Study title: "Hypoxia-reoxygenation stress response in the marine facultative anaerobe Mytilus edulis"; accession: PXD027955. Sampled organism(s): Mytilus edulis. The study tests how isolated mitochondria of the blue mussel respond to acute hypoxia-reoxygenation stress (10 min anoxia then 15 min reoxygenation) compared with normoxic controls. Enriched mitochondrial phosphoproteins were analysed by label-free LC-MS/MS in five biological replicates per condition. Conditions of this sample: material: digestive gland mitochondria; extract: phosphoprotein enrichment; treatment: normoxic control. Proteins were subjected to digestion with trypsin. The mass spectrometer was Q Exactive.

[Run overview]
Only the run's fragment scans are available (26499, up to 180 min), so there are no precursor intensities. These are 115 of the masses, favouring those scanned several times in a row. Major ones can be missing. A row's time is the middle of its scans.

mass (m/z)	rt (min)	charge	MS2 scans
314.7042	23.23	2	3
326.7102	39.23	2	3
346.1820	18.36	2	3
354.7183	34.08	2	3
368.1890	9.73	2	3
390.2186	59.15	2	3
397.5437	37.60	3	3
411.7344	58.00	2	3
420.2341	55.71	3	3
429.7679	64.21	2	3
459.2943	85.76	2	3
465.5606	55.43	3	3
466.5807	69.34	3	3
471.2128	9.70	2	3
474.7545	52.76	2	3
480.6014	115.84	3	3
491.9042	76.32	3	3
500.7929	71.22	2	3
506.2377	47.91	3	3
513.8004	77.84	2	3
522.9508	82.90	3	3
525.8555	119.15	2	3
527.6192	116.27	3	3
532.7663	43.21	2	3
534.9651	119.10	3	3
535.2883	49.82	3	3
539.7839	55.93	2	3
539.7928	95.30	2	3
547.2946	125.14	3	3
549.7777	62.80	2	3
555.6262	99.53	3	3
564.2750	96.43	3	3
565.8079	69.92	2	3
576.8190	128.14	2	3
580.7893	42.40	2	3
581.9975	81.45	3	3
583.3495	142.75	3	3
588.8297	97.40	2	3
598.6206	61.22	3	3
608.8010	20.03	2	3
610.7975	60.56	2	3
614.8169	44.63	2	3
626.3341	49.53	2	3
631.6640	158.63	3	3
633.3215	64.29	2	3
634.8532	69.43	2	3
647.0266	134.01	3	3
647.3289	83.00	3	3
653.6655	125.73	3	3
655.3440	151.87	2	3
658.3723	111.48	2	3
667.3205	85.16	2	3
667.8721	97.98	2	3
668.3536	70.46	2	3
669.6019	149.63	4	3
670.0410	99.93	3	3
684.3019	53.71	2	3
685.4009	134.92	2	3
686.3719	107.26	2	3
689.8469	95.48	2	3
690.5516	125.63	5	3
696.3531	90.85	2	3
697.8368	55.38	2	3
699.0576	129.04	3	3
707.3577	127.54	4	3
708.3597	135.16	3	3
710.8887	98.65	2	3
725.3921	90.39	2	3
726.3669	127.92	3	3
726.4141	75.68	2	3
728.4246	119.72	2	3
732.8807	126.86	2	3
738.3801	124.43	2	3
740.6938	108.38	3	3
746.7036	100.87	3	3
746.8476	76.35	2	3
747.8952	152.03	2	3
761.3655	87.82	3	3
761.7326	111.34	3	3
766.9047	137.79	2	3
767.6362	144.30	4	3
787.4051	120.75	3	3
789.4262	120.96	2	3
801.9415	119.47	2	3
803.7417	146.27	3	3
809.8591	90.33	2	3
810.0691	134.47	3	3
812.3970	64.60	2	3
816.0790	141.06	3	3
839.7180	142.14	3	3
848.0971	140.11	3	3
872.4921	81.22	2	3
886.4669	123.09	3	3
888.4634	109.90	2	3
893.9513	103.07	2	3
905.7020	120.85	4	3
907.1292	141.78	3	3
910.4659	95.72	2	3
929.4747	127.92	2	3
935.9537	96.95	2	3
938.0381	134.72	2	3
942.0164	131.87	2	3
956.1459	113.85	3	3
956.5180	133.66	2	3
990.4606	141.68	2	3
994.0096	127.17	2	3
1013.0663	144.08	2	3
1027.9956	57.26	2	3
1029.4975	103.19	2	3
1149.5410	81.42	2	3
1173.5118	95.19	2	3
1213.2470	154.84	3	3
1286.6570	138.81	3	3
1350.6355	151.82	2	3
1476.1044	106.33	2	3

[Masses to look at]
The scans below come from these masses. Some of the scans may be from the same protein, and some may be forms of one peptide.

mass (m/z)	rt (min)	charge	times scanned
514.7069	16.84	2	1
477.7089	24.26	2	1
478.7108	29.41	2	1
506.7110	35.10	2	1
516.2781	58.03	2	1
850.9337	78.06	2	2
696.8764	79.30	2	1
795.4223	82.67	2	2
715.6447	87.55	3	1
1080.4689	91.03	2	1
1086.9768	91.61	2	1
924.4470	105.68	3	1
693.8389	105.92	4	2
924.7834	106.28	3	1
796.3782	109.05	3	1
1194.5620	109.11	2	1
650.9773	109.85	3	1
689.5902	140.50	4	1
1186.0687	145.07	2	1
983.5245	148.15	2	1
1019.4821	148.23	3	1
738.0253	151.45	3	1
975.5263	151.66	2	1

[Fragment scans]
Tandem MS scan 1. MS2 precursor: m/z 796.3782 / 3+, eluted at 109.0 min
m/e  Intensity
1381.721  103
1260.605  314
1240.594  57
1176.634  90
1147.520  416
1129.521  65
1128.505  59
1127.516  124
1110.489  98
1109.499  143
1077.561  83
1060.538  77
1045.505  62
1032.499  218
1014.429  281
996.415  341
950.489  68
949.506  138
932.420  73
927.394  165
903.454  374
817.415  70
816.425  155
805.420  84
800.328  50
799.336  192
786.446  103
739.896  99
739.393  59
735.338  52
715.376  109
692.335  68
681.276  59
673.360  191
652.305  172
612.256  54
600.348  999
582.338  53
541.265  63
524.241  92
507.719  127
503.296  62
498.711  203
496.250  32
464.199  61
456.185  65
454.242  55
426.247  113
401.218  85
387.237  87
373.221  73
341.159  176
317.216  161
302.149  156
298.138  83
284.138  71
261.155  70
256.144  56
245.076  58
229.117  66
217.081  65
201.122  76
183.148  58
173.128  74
Possible peptides: {"DSIAHQM[+15.9949]QSILDESTDPWGIK": "99%"}
From: STOM (MEDL_37492, A0A8S3T114)
Assignments:
173.13  internal SI-CO
201.12  internal SI
217.08  internal ES
229.12  internal LD
245.08  internal DE
256.14  internal PW-CO
284.14  internal PW
298.14  b3-H2O
317.22  y3
341.16  internal PWG
454.24  internal PWGI
456.19  internal DPWG
464.20  b8^2
496.25  a5
498.71  b9-H2O^2
503.30  y4
507.72  b9^2
524.24  b5
600.35  y5
652.31  b6
715.38  y6
735.34  b7-CH4SO
799.34  b7
816.43  y7
903.45  y8
927.39  b8
996.42  b9-H2O
1014.43  b9
1032.50  y9
1109.50  b10-H2O
1110.49  b10-NH3
1127.52  b10
1129.52  y10-H2O
1147.52  y10
1240.59  b11
1260.61  y11

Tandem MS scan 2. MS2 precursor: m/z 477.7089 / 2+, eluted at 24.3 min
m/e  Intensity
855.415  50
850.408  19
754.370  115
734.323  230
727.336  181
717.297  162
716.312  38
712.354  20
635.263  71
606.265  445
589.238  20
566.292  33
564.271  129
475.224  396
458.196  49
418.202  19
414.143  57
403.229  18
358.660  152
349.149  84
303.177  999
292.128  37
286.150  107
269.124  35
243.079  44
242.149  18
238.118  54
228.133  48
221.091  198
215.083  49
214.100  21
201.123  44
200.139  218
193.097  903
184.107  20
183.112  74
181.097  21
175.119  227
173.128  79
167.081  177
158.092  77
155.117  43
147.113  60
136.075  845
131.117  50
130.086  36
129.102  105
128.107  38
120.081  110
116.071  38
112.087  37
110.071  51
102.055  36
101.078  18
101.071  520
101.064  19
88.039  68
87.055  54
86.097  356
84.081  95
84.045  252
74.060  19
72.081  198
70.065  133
Possible peptides: {"GYQMGDQR": "99%"}
From: STOM (MEDL_37492, A0A8S3T114)
Assignments:
84.05  Q-NH3 immonium
88.04  D immonium
101.07  Q immonium
112.09  R-NH3 immonium
136.08  Y immonium
158.09  y1-NH3
175.12  y1
193.10  a2
221.09  b2
238.12  y4^2
286.15  y2-NH3
292.13  internal YQ
303.18  y2
349.15  b3
358.66  y6-H2O^2
418.20  y3
458.20  y4-NH3
475.22  y4
589.24  y5-NH3
606.27  y5
716.31  y6-H2O
717.30  y6-NH3
734.32  y6

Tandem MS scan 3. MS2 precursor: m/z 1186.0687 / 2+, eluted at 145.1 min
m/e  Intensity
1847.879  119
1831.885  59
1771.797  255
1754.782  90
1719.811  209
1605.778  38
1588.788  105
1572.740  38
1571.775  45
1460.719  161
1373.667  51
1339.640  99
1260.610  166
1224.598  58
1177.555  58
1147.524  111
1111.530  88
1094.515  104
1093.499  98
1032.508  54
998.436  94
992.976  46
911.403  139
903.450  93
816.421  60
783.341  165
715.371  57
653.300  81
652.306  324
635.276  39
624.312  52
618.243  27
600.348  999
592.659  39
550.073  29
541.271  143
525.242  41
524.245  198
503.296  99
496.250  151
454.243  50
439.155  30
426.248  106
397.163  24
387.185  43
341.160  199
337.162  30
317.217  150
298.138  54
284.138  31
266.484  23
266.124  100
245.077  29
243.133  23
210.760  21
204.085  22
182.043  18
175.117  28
Against scan 1, this peptide measures about 15.99 Da lighter. The peaks in common include that scan's y4, y5, y6, y7, y8, y9, y10 and y11. Shifted by that mass: that scan's b7 to 783.34, b8 to 911.40, b9 to 998.44, b10 to 1111.53, b11 to 1224.60.
Possible peptides: {"DSIAHQMQSILDESTDPWGIK": "99%"}
From: STOM (MEDL_37492, A0A8S3T114)
Assignments:
245.08  internal DE
266.12  internal HQ
284.14  internal PW
298.14  b3-H2O
317.22  y3
337.16  internal AHQ
341.16  internal PWG
387.19  b4
397.16  internal HQM
454.24  internal PWGI
496.25  a5
503.30  y4
524.25  b5
600.35  y5
624.31  a6
635.28  b6-NH3
652.31  b6
715.37  y6
783.34  b7
816.42  y7
903.45  y8
911.40  b8
992.98  y17^2
998.44  b9
1032.51  y9
1093.50  b10-H2O
1111.53  b10
1147.52  y10
1177.56  prec-NH3^2
1224.60  b11
1260.61  y11
1339.64  b12
1373.67  y12
1460.72  y13
1571.78  y14-NH3
1588.79  y14
1719.81  y15
1754.78  b16-NH3
1771.80  b16
1847.88  y16

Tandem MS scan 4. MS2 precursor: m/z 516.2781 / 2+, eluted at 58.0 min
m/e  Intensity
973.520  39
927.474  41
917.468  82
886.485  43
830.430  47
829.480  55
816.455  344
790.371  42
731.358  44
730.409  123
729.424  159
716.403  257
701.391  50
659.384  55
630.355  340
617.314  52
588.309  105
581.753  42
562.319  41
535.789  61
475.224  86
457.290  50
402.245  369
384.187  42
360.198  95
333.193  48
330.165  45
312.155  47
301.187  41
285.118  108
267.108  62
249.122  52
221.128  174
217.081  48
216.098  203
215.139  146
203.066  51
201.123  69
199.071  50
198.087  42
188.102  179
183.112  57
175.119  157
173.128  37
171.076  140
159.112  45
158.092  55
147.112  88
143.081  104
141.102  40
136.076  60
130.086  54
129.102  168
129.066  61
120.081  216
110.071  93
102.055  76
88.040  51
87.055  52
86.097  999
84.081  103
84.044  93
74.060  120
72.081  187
Possible peptides: {"ISEIIDAGGR with an M+1 precursor": "98%"}
From: SDCBP (MEDL_6398, A0A8S3QB22)
Assignments:
84.04  E-H2O immonium
86.10  L/I immonium
88.04  D immonium
102.06  E immonium
158.09  y1-NH3
173.13  a2
175.12  y1
183.11  b2-H2O
201.12  b2
312.16  b3-H2O
330.17  b3
360.20  y4
475.22  y5
588.31  y6
701.39  y7
830.43  y8
917.47  y9
Another precursor seems to contribute: NTSVLDGGLR (2+), giving b2 216.10, y4 402.25, y6 630.36, y7 729.42, y8 816.46

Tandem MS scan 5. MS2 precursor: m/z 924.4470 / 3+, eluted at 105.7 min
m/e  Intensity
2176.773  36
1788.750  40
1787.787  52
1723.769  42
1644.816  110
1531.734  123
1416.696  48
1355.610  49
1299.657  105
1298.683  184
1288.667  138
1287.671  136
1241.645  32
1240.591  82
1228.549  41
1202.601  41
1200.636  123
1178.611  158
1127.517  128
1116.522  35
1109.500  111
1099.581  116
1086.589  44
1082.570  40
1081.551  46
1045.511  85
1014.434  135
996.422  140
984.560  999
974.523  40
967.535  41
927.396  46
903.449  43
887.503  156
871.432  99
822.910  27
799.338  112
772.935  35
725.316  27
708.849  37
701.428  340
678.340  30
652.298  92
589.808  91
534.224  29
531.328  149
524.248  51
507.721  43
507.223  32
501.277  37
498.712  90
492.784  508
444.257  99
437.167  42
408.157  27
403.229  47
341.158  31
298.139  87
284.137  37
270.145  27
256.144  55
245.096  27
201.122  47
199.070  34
Relative to scan 1, the neutral mass is about 384.21 Da heavier. Shared peaks include that scan's b5, b6, b7, b8, b9, b9^2, b10 and b11. Moved by the same mass: that scan's y3 to 701.43 (y6 here), y4 to 887.50 (y7 here), y5 to 984.56 (y8 here), y6 to 1099.58 (y9 here), y7 to 1200.64 (y10 here).
Possible peptides: {"DSIAHQM[+15.9949]QSILDESTDPWGIKVER": "99%"}
From: STOM (MEDL_37492, A0A8S3T114)
Assignments:
201.12  internal SI
256.14  internal PW-CO
284.14  internal PW
298.14  b3-H2O
341.16  internal PWG
403.23  y3
444.26  y7^2
492.78  y8^2
498.71  b9-H2O^2
507.72  b9^2
524.25  b5
531.33  y4
652.30  b6
701.43  y6
708.85  y12^2
799.34  b7
822.91  y14^2
887.50  y7
927.40  b8
967.54  y8-NH3
984.56  y8
996.42  b9-H2O
1014.43  b9
1082.57  y9-NH3
1099.58  y9
1109.50  b10-H2O
1127.52  b10
1200.64  y10
1240.59  b11
1287.67  y11
1288.67  y11 13C
1355.61  b12
1416.70  y12
1531.73  y13
1644.82  y14
1723.77  b16-CH4SO
1787.79  b16

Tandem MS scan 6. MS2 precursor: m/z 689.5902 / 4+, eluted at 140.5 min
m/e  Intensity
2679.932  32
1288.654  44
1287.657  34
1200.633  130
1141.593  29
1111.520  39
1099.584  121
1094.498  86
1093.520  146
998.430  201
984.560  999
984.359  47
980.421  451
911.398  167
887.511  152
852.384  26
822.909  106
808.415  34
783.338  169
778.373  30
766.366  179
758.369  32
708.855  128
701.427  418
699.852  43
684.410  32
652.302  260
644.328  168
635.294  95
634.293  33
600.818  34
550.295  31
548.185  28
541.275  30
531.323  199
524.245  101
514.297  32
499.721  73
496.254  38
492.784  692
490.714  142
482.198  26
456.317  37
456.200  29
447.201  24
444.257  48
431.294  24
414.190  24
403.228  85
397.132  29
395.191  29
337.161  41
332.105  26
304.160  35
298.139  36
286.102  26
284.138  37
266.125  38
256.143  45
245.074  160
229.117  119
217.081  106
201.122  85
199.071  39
Compared with scan 5, the neutral mass is about 15.99 Da lighter. Recurring here: that scan's y7^2, y8, y8^2, y9, y10, y11, y12^2 and y14^2. Shifted by that mass, divided by the ion's charge: that scan's b7 to 783.34, b8 to 911.40, b9 to 998.43, b9^2 to 499.72, b10 to 1111.52.
Possible peptides: {"DSIAHQMQSILDESTDPWGIKVER": "99%"}
From: STOM (MEDL_37492, A0A8S3T114)
Assignments:
199.07  internal ES-H2O
201.12  internal SI
217.08  internal ES
229.12  internal LD
245.07  internal DE
256.14  internal PW-CO
266.13  internal HQ
284.14  internal PW
298.14  b3-H2O
304.16  y2
332.11  internal DES
337.16  internal AHQ
403.23  y3
444.26  y7^2
447.20  b8-H2O^2
456.20  b8^2
490.71  b9-H2O^2
492.78  y8^2
499.72  b9^2
514.30  y4-NH3
524.25  b5
531.32  y4
550.30  y9^2
600.82  y10^2
634.29  b6-H2O
644.33  y11^2
652.30  b6
684.41  y6-NH3
699.85  y12-H2O^2
701.43  y6
708.86  y12^2
766.37  y13^2
783.34  b7
822.91  y14^2
887.51  y7
911.40  b8
980.42  b9-H2O
984.56  y8
998.43  b9
1093.52  b10-H2O
1094.50  b10-NH3
1099.58  y9
1111.52  b10
1200.63  y10
1287.66  y11
1288.65  y11 13C

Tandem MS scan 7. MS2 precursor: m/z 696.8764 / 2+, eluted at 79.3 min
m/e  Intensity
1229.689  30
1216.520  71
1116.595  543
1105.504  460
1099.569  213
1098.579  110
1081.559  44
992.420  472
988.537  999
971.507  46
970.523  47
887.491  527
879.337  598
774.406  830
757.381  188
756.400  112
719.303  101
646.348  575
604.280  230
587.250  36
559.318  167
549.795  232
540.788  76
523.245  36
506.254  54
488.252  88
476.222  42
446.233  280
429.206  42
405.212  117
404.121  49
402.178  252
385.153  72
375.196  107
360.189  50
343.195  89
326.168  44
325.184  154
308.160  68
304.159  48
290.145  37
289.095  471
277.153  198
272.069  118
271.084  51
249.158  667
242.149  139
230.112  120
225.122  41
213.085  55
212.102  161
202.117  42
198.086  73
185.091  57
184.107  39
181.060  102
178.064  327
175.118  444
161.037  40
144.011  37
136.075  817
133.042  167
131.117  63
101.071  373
Possible peptides: {"YLQTLQSIAAER": "99%"}
From: a variant or close relative of STOM (MEDL_37492, A0A8S3T114)
Assignments:
101.07  Q immonium
136.08  Y immonium
175.12  y1
202.12  internal QT-CO
212.10  internal QT-H2O
230.11  internal QT
242.15  internal LQ
249.16  a2
277.15  b2
304.16  y2
325.18  internal LQT-H2O
343.20  internal LQT
375.20  y3
405.21  b3
429.21  y4-NH3
446.23  y4
488.25  b4-H2O
506.25  b4
549.80  y10-H2O^2
559.32  y5
646.35  y6
756.40  y7-H2O
757.38  y7-NH3
774.41  y7
887.49  y8
970.52  y9-H2O
971.51  y9-NH3
988.54  y9
1098.58  y10-H2O
1099.57  y10-NH3
1116.60  y10
1229.69  y11
Another precursor seems to contribute: C[+57.0215]QLIC[+57.0215]DQWDR (2+), giving b2 289.10, y2 290.15, b3 402.18, y3 476.22, y4 604.28, y5 719.30, y6 879.34, y7 992.42, y8 1105.50

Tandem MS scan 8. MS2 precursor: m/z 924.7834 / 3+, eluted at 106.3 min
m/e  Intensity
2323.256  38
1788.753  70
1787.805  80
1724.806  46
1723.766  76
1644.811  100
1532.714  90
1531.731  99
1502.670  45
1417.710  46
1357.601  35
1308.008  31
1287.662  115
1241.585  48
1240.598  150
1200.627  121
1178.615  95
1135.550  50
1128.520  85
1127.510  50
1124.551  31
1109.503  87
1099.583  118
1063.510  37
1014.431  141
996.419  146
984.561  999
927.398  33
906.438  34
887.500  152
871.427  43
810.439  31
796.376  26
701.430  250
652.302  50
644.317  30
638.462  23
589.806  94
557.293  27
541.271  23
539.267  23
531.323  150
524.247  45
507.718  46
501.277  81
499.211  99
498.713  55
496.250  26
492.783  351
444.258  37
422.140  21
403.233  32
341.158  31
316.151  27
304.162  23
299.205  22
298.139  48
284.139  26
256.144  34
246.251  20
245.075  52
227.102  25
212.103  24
Possible peptides: {"DSIAHQM[+15.9949]QSILDESTDPWGIKVER with an M+1 precursor": "99%"}
From: STOM (MEDL_37492, A0A8S3T114)
Assignments:
245.08  internal DE
256.14  internal PW-CO
284.14  internal PW
298.14  b3-H2O
299.21  internal GIK
304.16  y2
316.15  b3
341.16  internal PWG
403.23  y3
444.26  y7^2
492.78  y8^2
496.25  a5
498.71  b9-H2O^2
499.21  b9-NH3^2
507.72  b9^2
524.25  b5
531.32  y4
652.30  b6
701.43  y6
887.50  y7
927.40  b8
984.56  y8
996.42  b9-H2O
1014.43  b9
1063.51  b10-CH4SO
1099.58  y9
1109.50  b10-H2O
1124.55  y19^2
1127.51  b10
1128.52  b10 13C
1200.63  y10
1240.60  b11
1287.66  y11
1531.73  y13
1644.81  y14
1723.77  b16-CH4SO
1787.81  b16

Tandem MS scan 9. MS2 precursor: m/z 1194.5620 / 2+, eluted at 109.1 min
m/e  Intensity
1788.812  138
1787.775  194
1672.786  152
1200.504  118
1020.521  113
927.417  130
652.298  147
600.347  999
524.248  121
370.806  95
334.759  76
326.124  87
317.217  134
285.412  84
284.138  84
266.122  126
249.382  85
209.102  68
Possible peptides: {"DSIAHQM[+15.9949]QSILDESTDPWGIK with an M+1 precursor": "90%"}
From: STOM (MEDL_37492, A0A8S3T114)
Assignments:
209.10  internal AH
266.12  internal HQ
284.14  internal PW
317.22  y3
524.25  b5
600.35  y5
652.30  b6
927.42  b8
1787.78  b16

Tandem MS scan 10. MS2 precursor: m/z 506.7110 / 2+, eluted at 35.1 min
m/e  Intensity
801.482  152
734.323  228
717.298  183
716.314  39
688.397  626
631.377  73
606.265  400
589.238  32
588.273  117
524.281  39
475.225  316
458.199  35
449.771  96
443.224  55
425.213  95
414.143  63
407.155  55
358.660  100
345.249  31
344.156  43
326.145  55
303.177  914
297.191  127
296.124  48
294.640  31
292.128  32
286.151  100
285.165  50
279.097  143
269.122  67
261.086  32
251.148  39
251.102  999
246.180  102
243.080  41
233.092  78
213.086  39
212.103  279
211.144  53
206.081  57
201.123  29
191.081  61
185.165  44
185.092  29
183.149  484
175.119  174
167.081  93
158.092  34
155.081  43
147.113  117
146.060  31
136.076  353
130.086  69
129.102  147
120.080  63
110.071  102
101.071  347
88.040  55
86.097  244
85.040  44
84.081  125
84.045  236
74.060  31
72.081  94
Possible peptides: {"DYQMGDQR": "99%"}
From: a variant or close relative of STOM (MEDL_37492, A0A8S3T114)
Assignments:
84.05  Q-NH3 immonium
88.04  a1
101.07  Q immonium
136.08  Y immonium
158.09  y1-NH3
175.12  y1
251.10  a2
261.09  b2-H2O
279.10  b2
285.17  y2-H2O
286.15  y2-NH3
292.13  internal YQ
303.18  y2
358.66  y6-H2O^2
407.16  b3
458.20  y4-NH3
475.23  y4
589.24  y5-NH3
606.27  y5
716.31  y6-H2O
717.30  y6-NH3
734.32  y6

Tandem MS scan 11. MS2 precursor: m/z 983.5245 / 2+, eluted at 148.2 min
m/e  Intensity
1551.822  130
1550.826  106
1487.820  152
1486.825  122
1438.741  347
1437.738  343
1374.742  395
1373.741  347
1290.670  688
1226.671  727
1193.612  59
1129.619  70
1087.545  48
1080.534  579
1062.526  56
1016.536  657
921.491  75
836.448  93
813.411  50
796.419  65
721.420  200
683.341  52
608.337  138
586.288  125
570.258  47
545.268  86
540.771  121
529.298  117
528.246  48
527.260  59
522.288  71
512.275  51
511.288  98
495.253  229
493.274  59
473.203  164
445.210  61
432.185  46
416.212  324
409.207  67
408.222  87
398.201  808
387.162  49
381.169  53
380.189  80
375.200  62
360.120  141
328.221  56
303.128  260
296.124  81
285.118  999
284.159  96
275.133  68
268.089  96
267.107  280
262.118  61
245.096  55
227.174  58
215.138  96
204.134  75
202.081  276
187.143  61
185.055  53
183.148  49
Possible peptides: {"NSTIIFPLPM[+15.9949]DLLSGFGK": "99%"}
From: STOM (MEDL_37492, A0A8S3T114)
Assignments:
185.06  b2-NH3
187.14  internal TI-CO
202.08  b2
204.13  y2
215.14  internal TI
227.17  internal II
245.10  internal PM[+15.9949]
262.12  internal GFG
275.13  a3
285.12  b3-H2O
303.13  b3
328.22  internal TII
360.12  internal PM[+15.9949]D
398.20  b4-H2O
408.22  y4
416.21  b4
473.20  internal LPM[+15.9949]D
495.25  y5
511.29  b5-H2O
529.30  b5
540.77  y10^2
570.26  internal PLPM[+15.9949]D
586.29  internal PM[+15.9949]DLL
608.34  y6
683.34  internal PLPM[+15.9949]DL
721.42  y7
836.45  y8
1016.54  y10-CH4SO
1062.53  y10-H2O
1080.53  y10
1129.62  y11-CH4SO
1193.61  y11
1226.67  y12-CH4SO
1290.67  y12
1373.74  y13-CH4SO
1374.74  y13-CH4SO 13C
1437.74  y13
1438.74  y13 13C
1486.83  y14-CH4SO
1487.82  y14-CH4SO 13C
1550.83  y14
1551.82  y14 13C

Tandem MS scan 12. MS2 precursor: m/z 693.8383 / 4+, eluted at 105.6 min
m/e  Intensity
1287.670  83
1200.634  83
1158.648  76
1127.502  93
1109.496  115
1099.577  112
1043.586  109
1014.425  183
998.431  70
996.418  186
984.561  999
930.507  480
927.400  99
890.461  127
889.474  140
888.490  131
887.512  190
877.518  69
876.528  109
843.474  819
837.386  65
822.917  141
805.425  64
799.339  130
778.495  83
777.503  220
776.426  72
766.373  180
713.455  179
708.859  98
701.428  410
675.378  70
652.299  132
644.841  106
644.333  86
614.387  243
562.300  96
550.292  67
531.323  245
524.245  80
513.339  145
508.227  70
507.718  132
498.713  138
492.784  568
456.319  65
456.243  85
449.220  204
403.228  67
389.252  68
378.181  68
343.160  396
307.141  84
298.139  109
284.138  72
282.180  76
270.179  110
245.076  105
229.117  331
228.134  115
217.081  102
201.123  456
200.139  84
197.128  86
Possible peptides: {"DSIAHQM[+15.9949]QSILDESTDPWGIKVER with an M+1 precursor": "99%"}
From: STOM (MEDL_37492, A0A8S3T114)
Assignments:
201.12  internal SI
217.08  internal ES
229.12  internal LD
245.08  internal DE
284.14  internal PW
298.14  b3-H2O
403.23  y3
492.78  y8^2
498.71  b9-H2O^2
507.72  b9^2
524.25  b5
531.32  y4
550.29  y9^2
644.33  y11^2
652.30  b6
701.43  y6
708.86  y12^2
766.37  y13^2
799.34  b7
822.92  y14^2
887.51  y7
927.40  b8
984.56  y8
996.42  b9-H2O
1014.43  b9
1099.58  y9
1109.50  b10-H2O
1127.50  b10
1200.63  y10
1287.67  y11

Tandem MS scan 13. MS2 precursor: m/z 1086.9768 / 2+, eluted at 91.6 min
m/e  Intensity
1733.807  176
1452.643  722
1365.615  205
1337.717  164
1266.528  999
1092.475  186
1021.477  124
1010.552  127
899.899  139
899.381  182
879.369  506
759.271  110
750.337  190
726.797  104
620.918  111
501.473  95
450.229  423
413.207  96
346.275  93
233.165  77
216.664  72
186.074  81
Possible peptides: {"IFDPTM[+15.9949]SVC[+71.0371]NVENADSSTR": "40%"}
From: STOM (MEDL_37492, A0A8S3T114), if the peptide is right
Assignments:
233.17  a2
450.23  y4
750.34  y7
879.37  y8
899.38  y16^2
1092.48  y10
1266.53  y11
1365.62  y12
1452.64  y13

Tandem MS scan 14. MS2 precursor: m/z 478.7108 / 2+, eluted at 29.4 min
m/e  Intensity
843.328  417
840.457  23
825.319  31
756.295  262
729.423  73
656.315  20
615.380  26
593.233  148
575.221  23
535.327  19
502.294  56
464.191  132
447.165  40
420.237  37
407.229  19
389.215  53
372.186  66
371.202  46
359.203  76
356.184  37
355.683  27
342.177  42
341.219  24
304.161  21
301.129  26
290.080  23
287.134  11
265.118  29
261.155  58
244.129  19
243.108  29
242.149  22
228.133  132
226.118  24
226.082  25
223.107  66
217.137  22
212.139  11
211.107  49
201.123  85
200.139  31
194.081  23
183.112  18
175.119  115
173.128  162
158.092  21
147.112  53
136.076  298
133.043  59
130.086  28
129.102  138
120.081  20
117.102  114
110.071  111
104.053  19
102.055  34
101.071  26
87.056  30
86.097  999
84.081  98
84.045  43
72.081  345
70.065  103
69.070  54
Possible peptides: {"ISYEC[+57.0215]ER": "99%"}
From: Phosphatidate cytidylyltransferase (MEDL_68329, A0A8S3VNZ1)
Assignments:
84.05  E-H2O immonium
86.10  L/I immonium
102.06  E immonium
133.04  C(cam) immonium
136.08  Y immonium
158.09  y1-NH3
173.13  a2
175.12  y1
183.11  b2-H2O
201.12  b2
287.13  y2-NH3
290.08  internal EC[+57.0215]
304.16  y2
447.17  y3-NH3
464.19  y3
575.22  y4-H2O
593.23  y4
756.30  y5
825.32  y6-H2O
843.33  y6
Another precursor seems to contribute: VQNLIQNK (2+), giving y1 147.11, b2 228.13, y2 261.16, b3 342.18, y3 389.22, y4 502.29, y5 615.38, y6 729.42

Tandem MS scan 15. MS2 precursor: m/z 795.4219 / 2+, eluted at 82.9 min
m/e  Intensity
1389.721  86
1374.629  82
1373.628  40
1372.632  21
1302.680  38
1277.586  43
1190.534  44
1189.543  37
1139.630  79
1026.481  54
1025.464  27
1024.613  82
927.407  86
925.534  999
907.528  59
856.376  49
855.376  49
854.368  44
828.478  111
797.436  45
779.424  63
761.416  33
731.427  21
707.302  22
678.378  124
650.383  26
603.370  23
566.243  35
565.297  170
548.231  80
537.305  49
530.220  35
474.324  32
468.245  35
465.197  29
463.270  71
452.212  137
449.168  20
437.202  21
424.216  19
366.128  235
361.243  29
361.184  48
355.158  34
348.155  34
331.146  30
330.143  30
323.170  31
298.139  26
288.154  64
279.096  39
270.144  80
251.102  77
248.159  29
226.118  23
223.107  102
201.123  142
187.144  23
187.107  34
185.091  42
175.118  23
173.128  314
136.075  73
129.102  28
Possible peptides: {"TVSYDVPPQEILTK": "99%"}
From: STOM (MEDL_37492, A0A8S3T114)
Assignments:
129.10  y1-H2O
136.08  Y immonium
173.13  a2
187.11  internal VS
201.12  b2
223.11  internal SY-CO
226.12  internal PQ
248.16  y2
251.10  internal SY
270.14  b3-H2O
279.10  internal YD
288.15  b3
323.17  internal PPQ
355.16  internal PQE
361.24  y3
366.13  internal SYD
452.21  internal PPQE
463.27  y8^2
465.20  internal VSYD
468.25  internal PQEI
474.32  y4
548.23  b5-H2O
565.30  internal PPQEI
566.24  b5
603.37  y5
678.38  internal PPQEIL
731.43  y6
828.48  y7
907.53  y8-H2O
925.53  y8
1139.63  y10
1302.68  y11
1389.72  y12

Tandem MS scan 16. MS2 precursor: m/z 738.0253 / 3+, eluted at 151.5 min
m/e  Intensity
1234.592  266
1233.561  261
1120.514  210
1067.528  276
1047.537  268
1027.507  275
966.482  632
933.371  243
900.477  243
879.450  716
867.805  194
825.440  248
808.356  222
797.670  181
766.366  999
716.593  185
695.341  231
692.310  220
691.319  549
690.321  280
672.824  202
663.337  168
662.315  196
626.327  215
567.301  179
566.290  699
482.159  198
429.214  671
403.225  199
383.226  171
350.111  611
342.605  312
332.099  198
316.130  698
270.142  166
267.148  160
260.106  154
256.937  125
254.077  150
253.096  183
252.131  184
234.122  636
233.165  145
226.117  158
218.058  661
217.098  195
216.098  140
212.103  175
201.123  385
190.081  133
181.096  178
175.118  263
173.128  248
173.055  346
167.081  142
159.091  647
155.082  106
Possible peptides: no reliable match

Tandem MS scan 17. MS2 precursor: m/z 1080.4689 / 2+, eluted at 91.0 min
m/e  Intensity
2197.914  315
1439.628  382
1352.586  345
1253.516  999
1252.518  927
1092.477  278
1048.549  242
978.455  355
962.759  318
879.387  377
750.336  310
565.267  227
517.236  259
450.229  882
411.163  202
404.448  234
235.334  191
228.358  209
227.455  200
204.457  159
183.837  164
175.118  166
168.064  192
Possible peptides: {"IFDPTM[+15.9949]SVC[+57.0215]N[+0.9840]VENADSSTR": "98%"}
From: STOM (MEDL_37492, A0A8S3T114)
Assignments:
175.12  y1
450.23  y4
565.27  y5
750.34  y7
879.39  y8
978.46  y9
1253.52  y11
1352.59  y12
1439.63  y13

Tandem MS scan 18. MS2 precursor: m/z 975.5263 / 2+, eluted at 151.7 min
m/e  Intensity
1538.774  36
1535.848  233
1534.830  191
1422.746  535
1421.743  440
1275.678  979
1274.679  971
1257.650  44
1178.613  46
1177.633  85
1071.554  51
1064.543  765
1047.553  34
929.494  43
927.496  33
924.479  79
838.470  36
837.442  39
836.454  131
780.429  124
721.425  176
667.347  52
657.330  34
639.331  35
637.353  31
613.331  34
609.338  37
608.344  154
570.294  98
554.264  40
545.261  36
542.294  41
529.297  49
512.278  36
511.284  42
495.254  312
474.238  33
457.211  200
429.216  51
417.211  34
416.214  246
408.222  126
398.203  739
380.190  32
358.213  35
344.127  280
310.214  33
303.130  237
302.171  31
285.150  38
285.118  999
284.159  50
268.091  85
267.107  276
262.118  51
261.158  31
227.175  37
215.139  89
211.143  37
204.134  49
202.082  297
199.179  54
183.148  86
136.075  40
Compared with scan 11, the neutral mass is about 16.00 Da lighter. Shared peaks include scan 11's b4, b5, y2, y4, y5, y6, y7 and y8. Moved by the same mass: scan 11's y10 to 1064.54, y11 to 1177.63, y12 to 1274.68, y13 to 1421.74, y14 to 1534.83.
Possible peptides: {"NSTIIFPLPMDLLSGFGK": "99%"}
From: STOM (MEDL_37492, A0A8S3T114)
Assignments:
183.15  internal PL-CO
199.18  internal II-CO
202.08  b2
204.13  y2
211.14  internal PL
215.14  internal TI
227.18  internal II
261.16  internal IF
262.12  internal GFG
284.16  internal STI-H2O
285.12  b3-H2O
302.17  internal STI
303.13  b3
344.13  internal PMD
358.21  internal IFP
398.20  b4-H2O
408.22  y4
416.21  b4
457.21  internal LPMD
495.25  y5
511.28  b5-H2O
512.28  b5-NH3
529.30  b5
554.26  internal PLPMD
570.29  internal PMDLL
608.34  y6
657.33  internal PMDLLS
667.35  internal PLPMDL
721.43  y7
836.45  y8
1064.54  y10
1177.63  y11
1257.65  y12-NH3
1274.68  y12
1275.68  y12 13C
1421.74  y13
1422.75  y13 13C
1534.83  y14

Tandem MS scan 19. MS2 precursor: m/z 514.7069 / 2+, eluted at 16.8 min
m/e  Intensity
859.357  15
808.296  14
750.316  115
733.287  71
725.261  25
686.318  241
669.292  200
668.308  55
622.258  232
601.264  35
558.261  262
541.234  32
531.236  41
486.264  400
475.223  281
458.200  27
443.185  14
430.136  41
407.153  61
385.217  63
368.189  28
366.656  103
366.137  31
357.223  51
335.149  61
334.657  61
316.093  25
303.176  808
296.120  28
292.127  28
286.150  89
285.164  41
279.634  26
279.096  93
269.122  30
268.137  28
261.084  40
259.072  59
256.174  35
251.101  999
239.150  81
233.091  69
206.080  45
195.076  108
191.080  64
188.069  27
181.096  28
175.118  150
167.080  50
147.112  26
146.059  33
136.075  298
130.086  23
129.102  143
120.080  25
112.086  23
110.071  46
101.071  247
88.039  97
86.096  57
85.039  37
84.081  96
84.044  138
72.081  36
Against scan 10, the neutral mass is about 15.99 Da heavier. Recurring here: scan 10's b2, b3, y1, y2 and y4. Moved by the same mass: scan 10's y5 to 622.26, y6 to 750.32.
Possible peptides: {"DYQM[+15.9949]GDQR": "99%"}
From: a variant or close relative of STOM (MEDL_37492, A0A8S3T114)
Assignments:
84.04  Q-NH3 immonium
88.04  a1
101.07  Q immonium
112.09  R-NH3 immonium
136.08  Y immonium
175.12  y1
251.10  a2
261.08  b2-H2O
279.10  b2
285.16  y2-H2O
286.15  y2-NH3
292.13  internal YQ
303.18  y2
366.66  y6-H2O^2
407.15  b3
458.20  y4-NH3
475.22  y4
558.26  y5-CH4SO
622.26  y5
686.32  y6-CH4SO
733.29  y6-NH3
750.32  y6

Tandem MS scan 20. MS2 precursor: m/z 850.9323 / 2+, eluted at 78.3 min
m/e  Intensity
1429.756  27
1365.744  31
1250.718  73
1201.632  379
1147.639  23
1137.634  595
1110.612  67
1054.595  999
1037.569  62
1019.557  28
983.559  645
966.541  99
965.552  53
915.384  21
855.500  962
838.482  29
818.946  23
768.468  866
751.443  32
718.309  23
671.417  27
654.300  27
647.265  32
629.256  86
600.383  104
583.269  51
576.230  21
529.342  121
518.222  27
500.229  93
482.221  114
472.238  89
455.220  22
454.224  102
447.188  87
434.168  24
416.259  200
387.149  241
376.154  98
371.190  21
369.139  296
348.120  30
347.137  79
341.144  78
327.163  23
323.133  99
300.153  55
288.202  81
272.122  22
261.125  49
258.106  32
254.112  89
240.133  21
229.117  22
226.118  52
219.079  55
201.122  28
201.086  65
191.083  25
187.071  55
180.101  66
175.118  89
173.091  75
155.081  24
Possible peptides: {"EAADIM[+15.9949]AQSPAAIQLR": "99%"}
From: STOM (MEDL_37492, A0A8S3T114)
Assignments:
173.09  a2
175.12  y1
187.07  internal AD
191.08  internal M[+15.9949]A-CO
201.09  b2
201.12  internal DI-CO
219.08  internal M[+15.9949]A
229.12  internal DI
240.13  internal PAA
254.11  b3-H2O
258.11  internal AAD
261.13  internal IM[+15.9949]
272.12  b3
288.20  y2
300.15  internal ADI
327.16  internal SPAA
347.14  internal M[+15.9949]AQ
369.14  b4-H2O
371.19  internal AADI
376.15  internal DIM[+15.9949]
387.15  b4
416.26  y3
434.17  internal M[+15.9949]AQS
447.19  internal ADIM[+15.9949]
472.24  a5
482.22  b5-H2O
500.23  b5
529.34  y4
583.27  b6-CH4SO
600.38  y5
629.26  b6-H2O
647.27  b6
671.42  y6
718.31  b7
751.44  y7-NH3
768.47  y7
838.48  y8-NH3
855.50  y8
915.38  b9-H2O
965.55  y9-H2O
966.54  y9-NH3
983.56  y9
1037.57  y10-NH3
1054.60  y10
1137.63  y11-CH4SO
1201.63  y11
1250.72  y12-CH4SO
1365.74  y13-CH4SO

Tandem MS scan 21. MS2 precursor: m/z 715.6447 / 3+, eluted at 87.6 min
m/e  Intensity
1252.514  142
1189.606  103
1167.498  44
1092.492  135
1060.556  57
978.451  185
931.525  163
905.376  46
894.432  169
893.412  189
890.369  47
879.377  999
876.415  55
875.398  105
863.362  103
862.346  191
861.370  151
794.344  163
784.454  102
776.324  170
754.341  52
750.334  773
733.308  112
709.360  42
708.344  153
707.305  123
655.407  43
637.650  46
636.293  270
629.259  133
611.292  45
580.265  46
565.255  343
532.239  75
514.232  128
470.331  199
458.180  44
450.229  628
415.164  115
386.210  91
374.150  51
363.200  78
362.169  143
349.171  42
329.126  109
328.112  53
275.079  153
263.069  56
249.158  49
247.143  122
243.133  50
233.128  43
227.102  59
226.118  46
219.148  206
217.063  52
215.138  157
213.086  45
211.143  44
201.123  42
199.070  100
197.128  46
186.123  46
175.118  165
Possible peptides: {"VFDPTM[+15.9949]SVC[+57.0215]NVENADSSTR": "99%"}
From: a variant or close relative of STOM (MEDL_37492, A0A8S3T114)
Assignments:
175.12  y1
213.09  internal DP
219.15  a2
247.14  b2
275.08  internal C[+57.0215]N
362.17  b3
363.20  y3
374.15  internal VC[+57.0215]N
450.23  y4
532.24  internal PTM[+15.9949]SV
565.26  y5
636.29  y6
707.31  b6
733.31  y7-NH3
750.33  y7
776.32  b7-H2O
794.34  b7
861.37  y8-H2O
862.35  y8-NH3
875.40  b8-H2O
879.38  y8
893.41  b8
978.45  y9
1092.49  y10
1252.51  y11

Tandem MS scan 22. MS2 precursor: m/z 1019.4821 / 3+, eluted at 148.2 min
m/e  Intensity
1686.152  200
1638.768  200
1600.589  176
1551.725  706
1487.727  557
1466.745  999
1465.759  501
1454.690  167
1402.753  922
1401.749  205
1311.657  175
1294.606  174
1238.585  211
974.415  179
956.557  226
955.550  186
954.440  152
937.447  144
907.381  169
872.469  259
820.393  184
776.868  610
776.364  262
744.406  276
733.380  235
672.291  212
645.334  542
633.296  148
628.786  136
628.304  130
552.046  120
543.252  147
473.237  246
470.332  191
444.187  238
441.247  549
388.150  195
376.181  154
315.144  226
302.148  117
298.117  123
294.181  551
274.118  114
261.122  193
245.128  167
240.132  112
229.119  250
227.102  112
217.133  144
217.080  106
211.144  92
Possible peptides: {"WQEVEPVSWYLSPGSYQM[+15.9949]GAVGFFFK with an M+1 precursor": "85%"}
From: Thioredoxin-related transmembrane protein 1,Thioredoxin-related transmembrane protein 4 (MEDL_69172, A0A8S3VL69)
Assignments:
294.18  y2
298.12  b2-NH3
315.14  b2
441.25  y3
444.19  b3
543.25  b4
628.30  y5-NH3
645.33  y5
672.29  b5
744.41  y6
776.36  y14^2
776.87  y14^2 13C
872.47  y8
937.45  b8-H2O
1454.69  y13
1487.73  y14-CH4SO
1551.73  y14
1638.77  y15

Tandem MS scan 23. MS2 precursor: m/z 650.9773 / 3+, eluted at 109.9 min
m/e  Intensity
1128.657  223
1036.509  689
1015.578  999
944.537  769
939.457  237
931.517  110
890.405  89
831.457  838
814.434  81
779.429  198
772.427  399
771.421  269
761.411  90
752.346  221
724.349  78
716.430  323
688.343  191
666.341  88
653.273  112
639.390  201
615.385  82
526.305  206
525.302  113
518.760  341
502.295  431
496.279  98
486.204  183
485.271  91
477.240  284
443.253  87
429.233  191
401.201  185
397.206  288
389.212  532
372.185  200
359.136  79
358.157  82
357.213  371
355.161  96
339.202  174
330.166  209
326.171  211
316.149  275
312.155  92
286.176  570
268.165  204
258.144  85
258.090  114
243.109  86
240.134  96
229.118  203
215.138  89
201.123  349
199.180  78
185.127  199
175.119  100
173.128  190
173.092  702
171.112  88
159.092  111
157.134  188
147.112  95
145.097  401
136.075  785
Possible peptides: {"GPGM[+15.9949]FFVYPC[+57.0215]LDEFKK": "99%"}
From: a variant or close relative of STOM (MEDL_37492, A0A8S3T114)
Assignments:
136.08  Y immonium
147.11  y1
359.14  b4
518.76  y8^2
653.27  b6
666.34  y5
688.34  b7-CH4SO
724.35  a7
752.35  b7
761.41  y6-H2O
779.43  y6
890.41  y14-NH3^2
939.46  y7
1036.51  y8
Another precursor seems to contribute: TAIAIDTIINQK (2+), giving b2 173.09, b3 286.18, b4 357.21, y3 389.21, y4 502.30, y5 615.39, y6 716.43, y7 831.46, y8 944.54, y9 1015.58, y10 1128.66

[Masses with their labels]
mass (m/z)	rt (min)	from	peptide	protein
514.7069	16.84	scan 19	DYQM[+15.9949]GDQR	a variant or close relative of STOM (A0A8S3T114)
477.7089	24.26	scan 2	GYQMGDQR	STOM (A0A8S3T114)
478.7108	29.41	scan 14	ISYEC[+57.0215]ER	Phosphatidate cytidylyltransferase (A0A8S3VNZ1)
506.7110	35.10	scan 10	DYQMGDQR	a variant or close relative of STOM (A0A8S3T114)
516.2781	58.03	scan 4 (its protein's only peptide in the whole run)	ISEIIDAGGR with an M+1 precursor	SDCBP (A0A8S3QB22) (rests on one peptide)
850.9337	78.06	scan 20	EAADIM[+15.9949]AQSPAAIQLR	STOM (A0A8S3T114)
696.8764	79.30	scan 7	YLQTLQSIAAER	a variant or close relative of STOM (A0A8S3T114)
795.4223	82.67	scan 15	TVSYDVPPQEILTK	STOM (A0A8S3T114)
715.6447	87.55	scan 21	VFDPTM[+15.9949]SVC[+57.0215]NVENADSSTR	a variant or close relative of STOM (A0A8S3T114)
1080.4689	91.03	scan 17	IFDPTM[+15.9949]SVC[+57.0215]N[+0.9840]VENADSSTR	STOM (A0A8S3T114)
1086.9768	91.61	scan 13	IFDPTM[+15.9949]SVC[+71.0371]NVENADSSTR (only a guess)	STOM (A0A8S3T114), if the peptide is right
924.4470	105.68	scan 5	DSIAHQM[+15.9949]QSILDESTDPWGIKVER	STOM (A0A8S3T114)
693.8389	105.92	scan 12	DSIAHQM[+15.9949]QSILDESTDPWGIKVER with an M+1 precursor	STOM (A0A8S3T114)
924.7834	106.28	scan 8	DSIAHQM[+15.9949]QSILDESTDPWGIKVER with an M+1 precursor	STOM (A0A8S3T114)
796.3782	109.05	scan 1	DSIAHQM[+15.9949]QSILDESTDPWGIK	STOM (A0A8S3T114)
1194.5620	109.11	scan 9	DSIAHQM[+15.9949]QSILDESTDPWGIK with an M+1 precursor	STOM (A0A8S3T114)
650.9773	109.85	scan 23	GPGM[+15.9949]FFVYPC[+57.0215]LDEFKK	a variant or close relative of STOM (A0A8S3T114)
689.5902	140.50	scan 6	DSIAHQMQSILDESTDPWGIKVER	STOM (A0A8S3T114)
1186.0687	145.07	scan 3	DSIAHQMQSILDESTDPWGIK	STOM (A0A8S3T114)
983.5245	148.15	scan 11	NSTIIFPLPM[+15.9949]DLLSGFGK	STOM (A0A8S3T114)
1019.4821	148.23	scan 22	WQEVEPVSWYLSPGSYQM[+15.9949]GAVGFFFK with an M+1 precursor	Thioredoxin-related transmembrane protein 1,Thioredoxin-related transmembrane protein 4 (A0A8S3VL69)
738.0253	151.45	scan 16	unassigned	-
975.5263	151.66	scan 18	NSTIIFPLPMDLLSGFGK	STOM (A0A8S3T114)

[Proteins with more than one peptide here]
- Scans 1, 2, 3, 5, 6, 7, 8, 9, 10, 11, 12, 15, 17, 18, 19, 20, 21 and 23: 11 peptides of STOM (MEDL_37492, A0A8S3T114) or of its close relatives. Scan 13 may belong here too.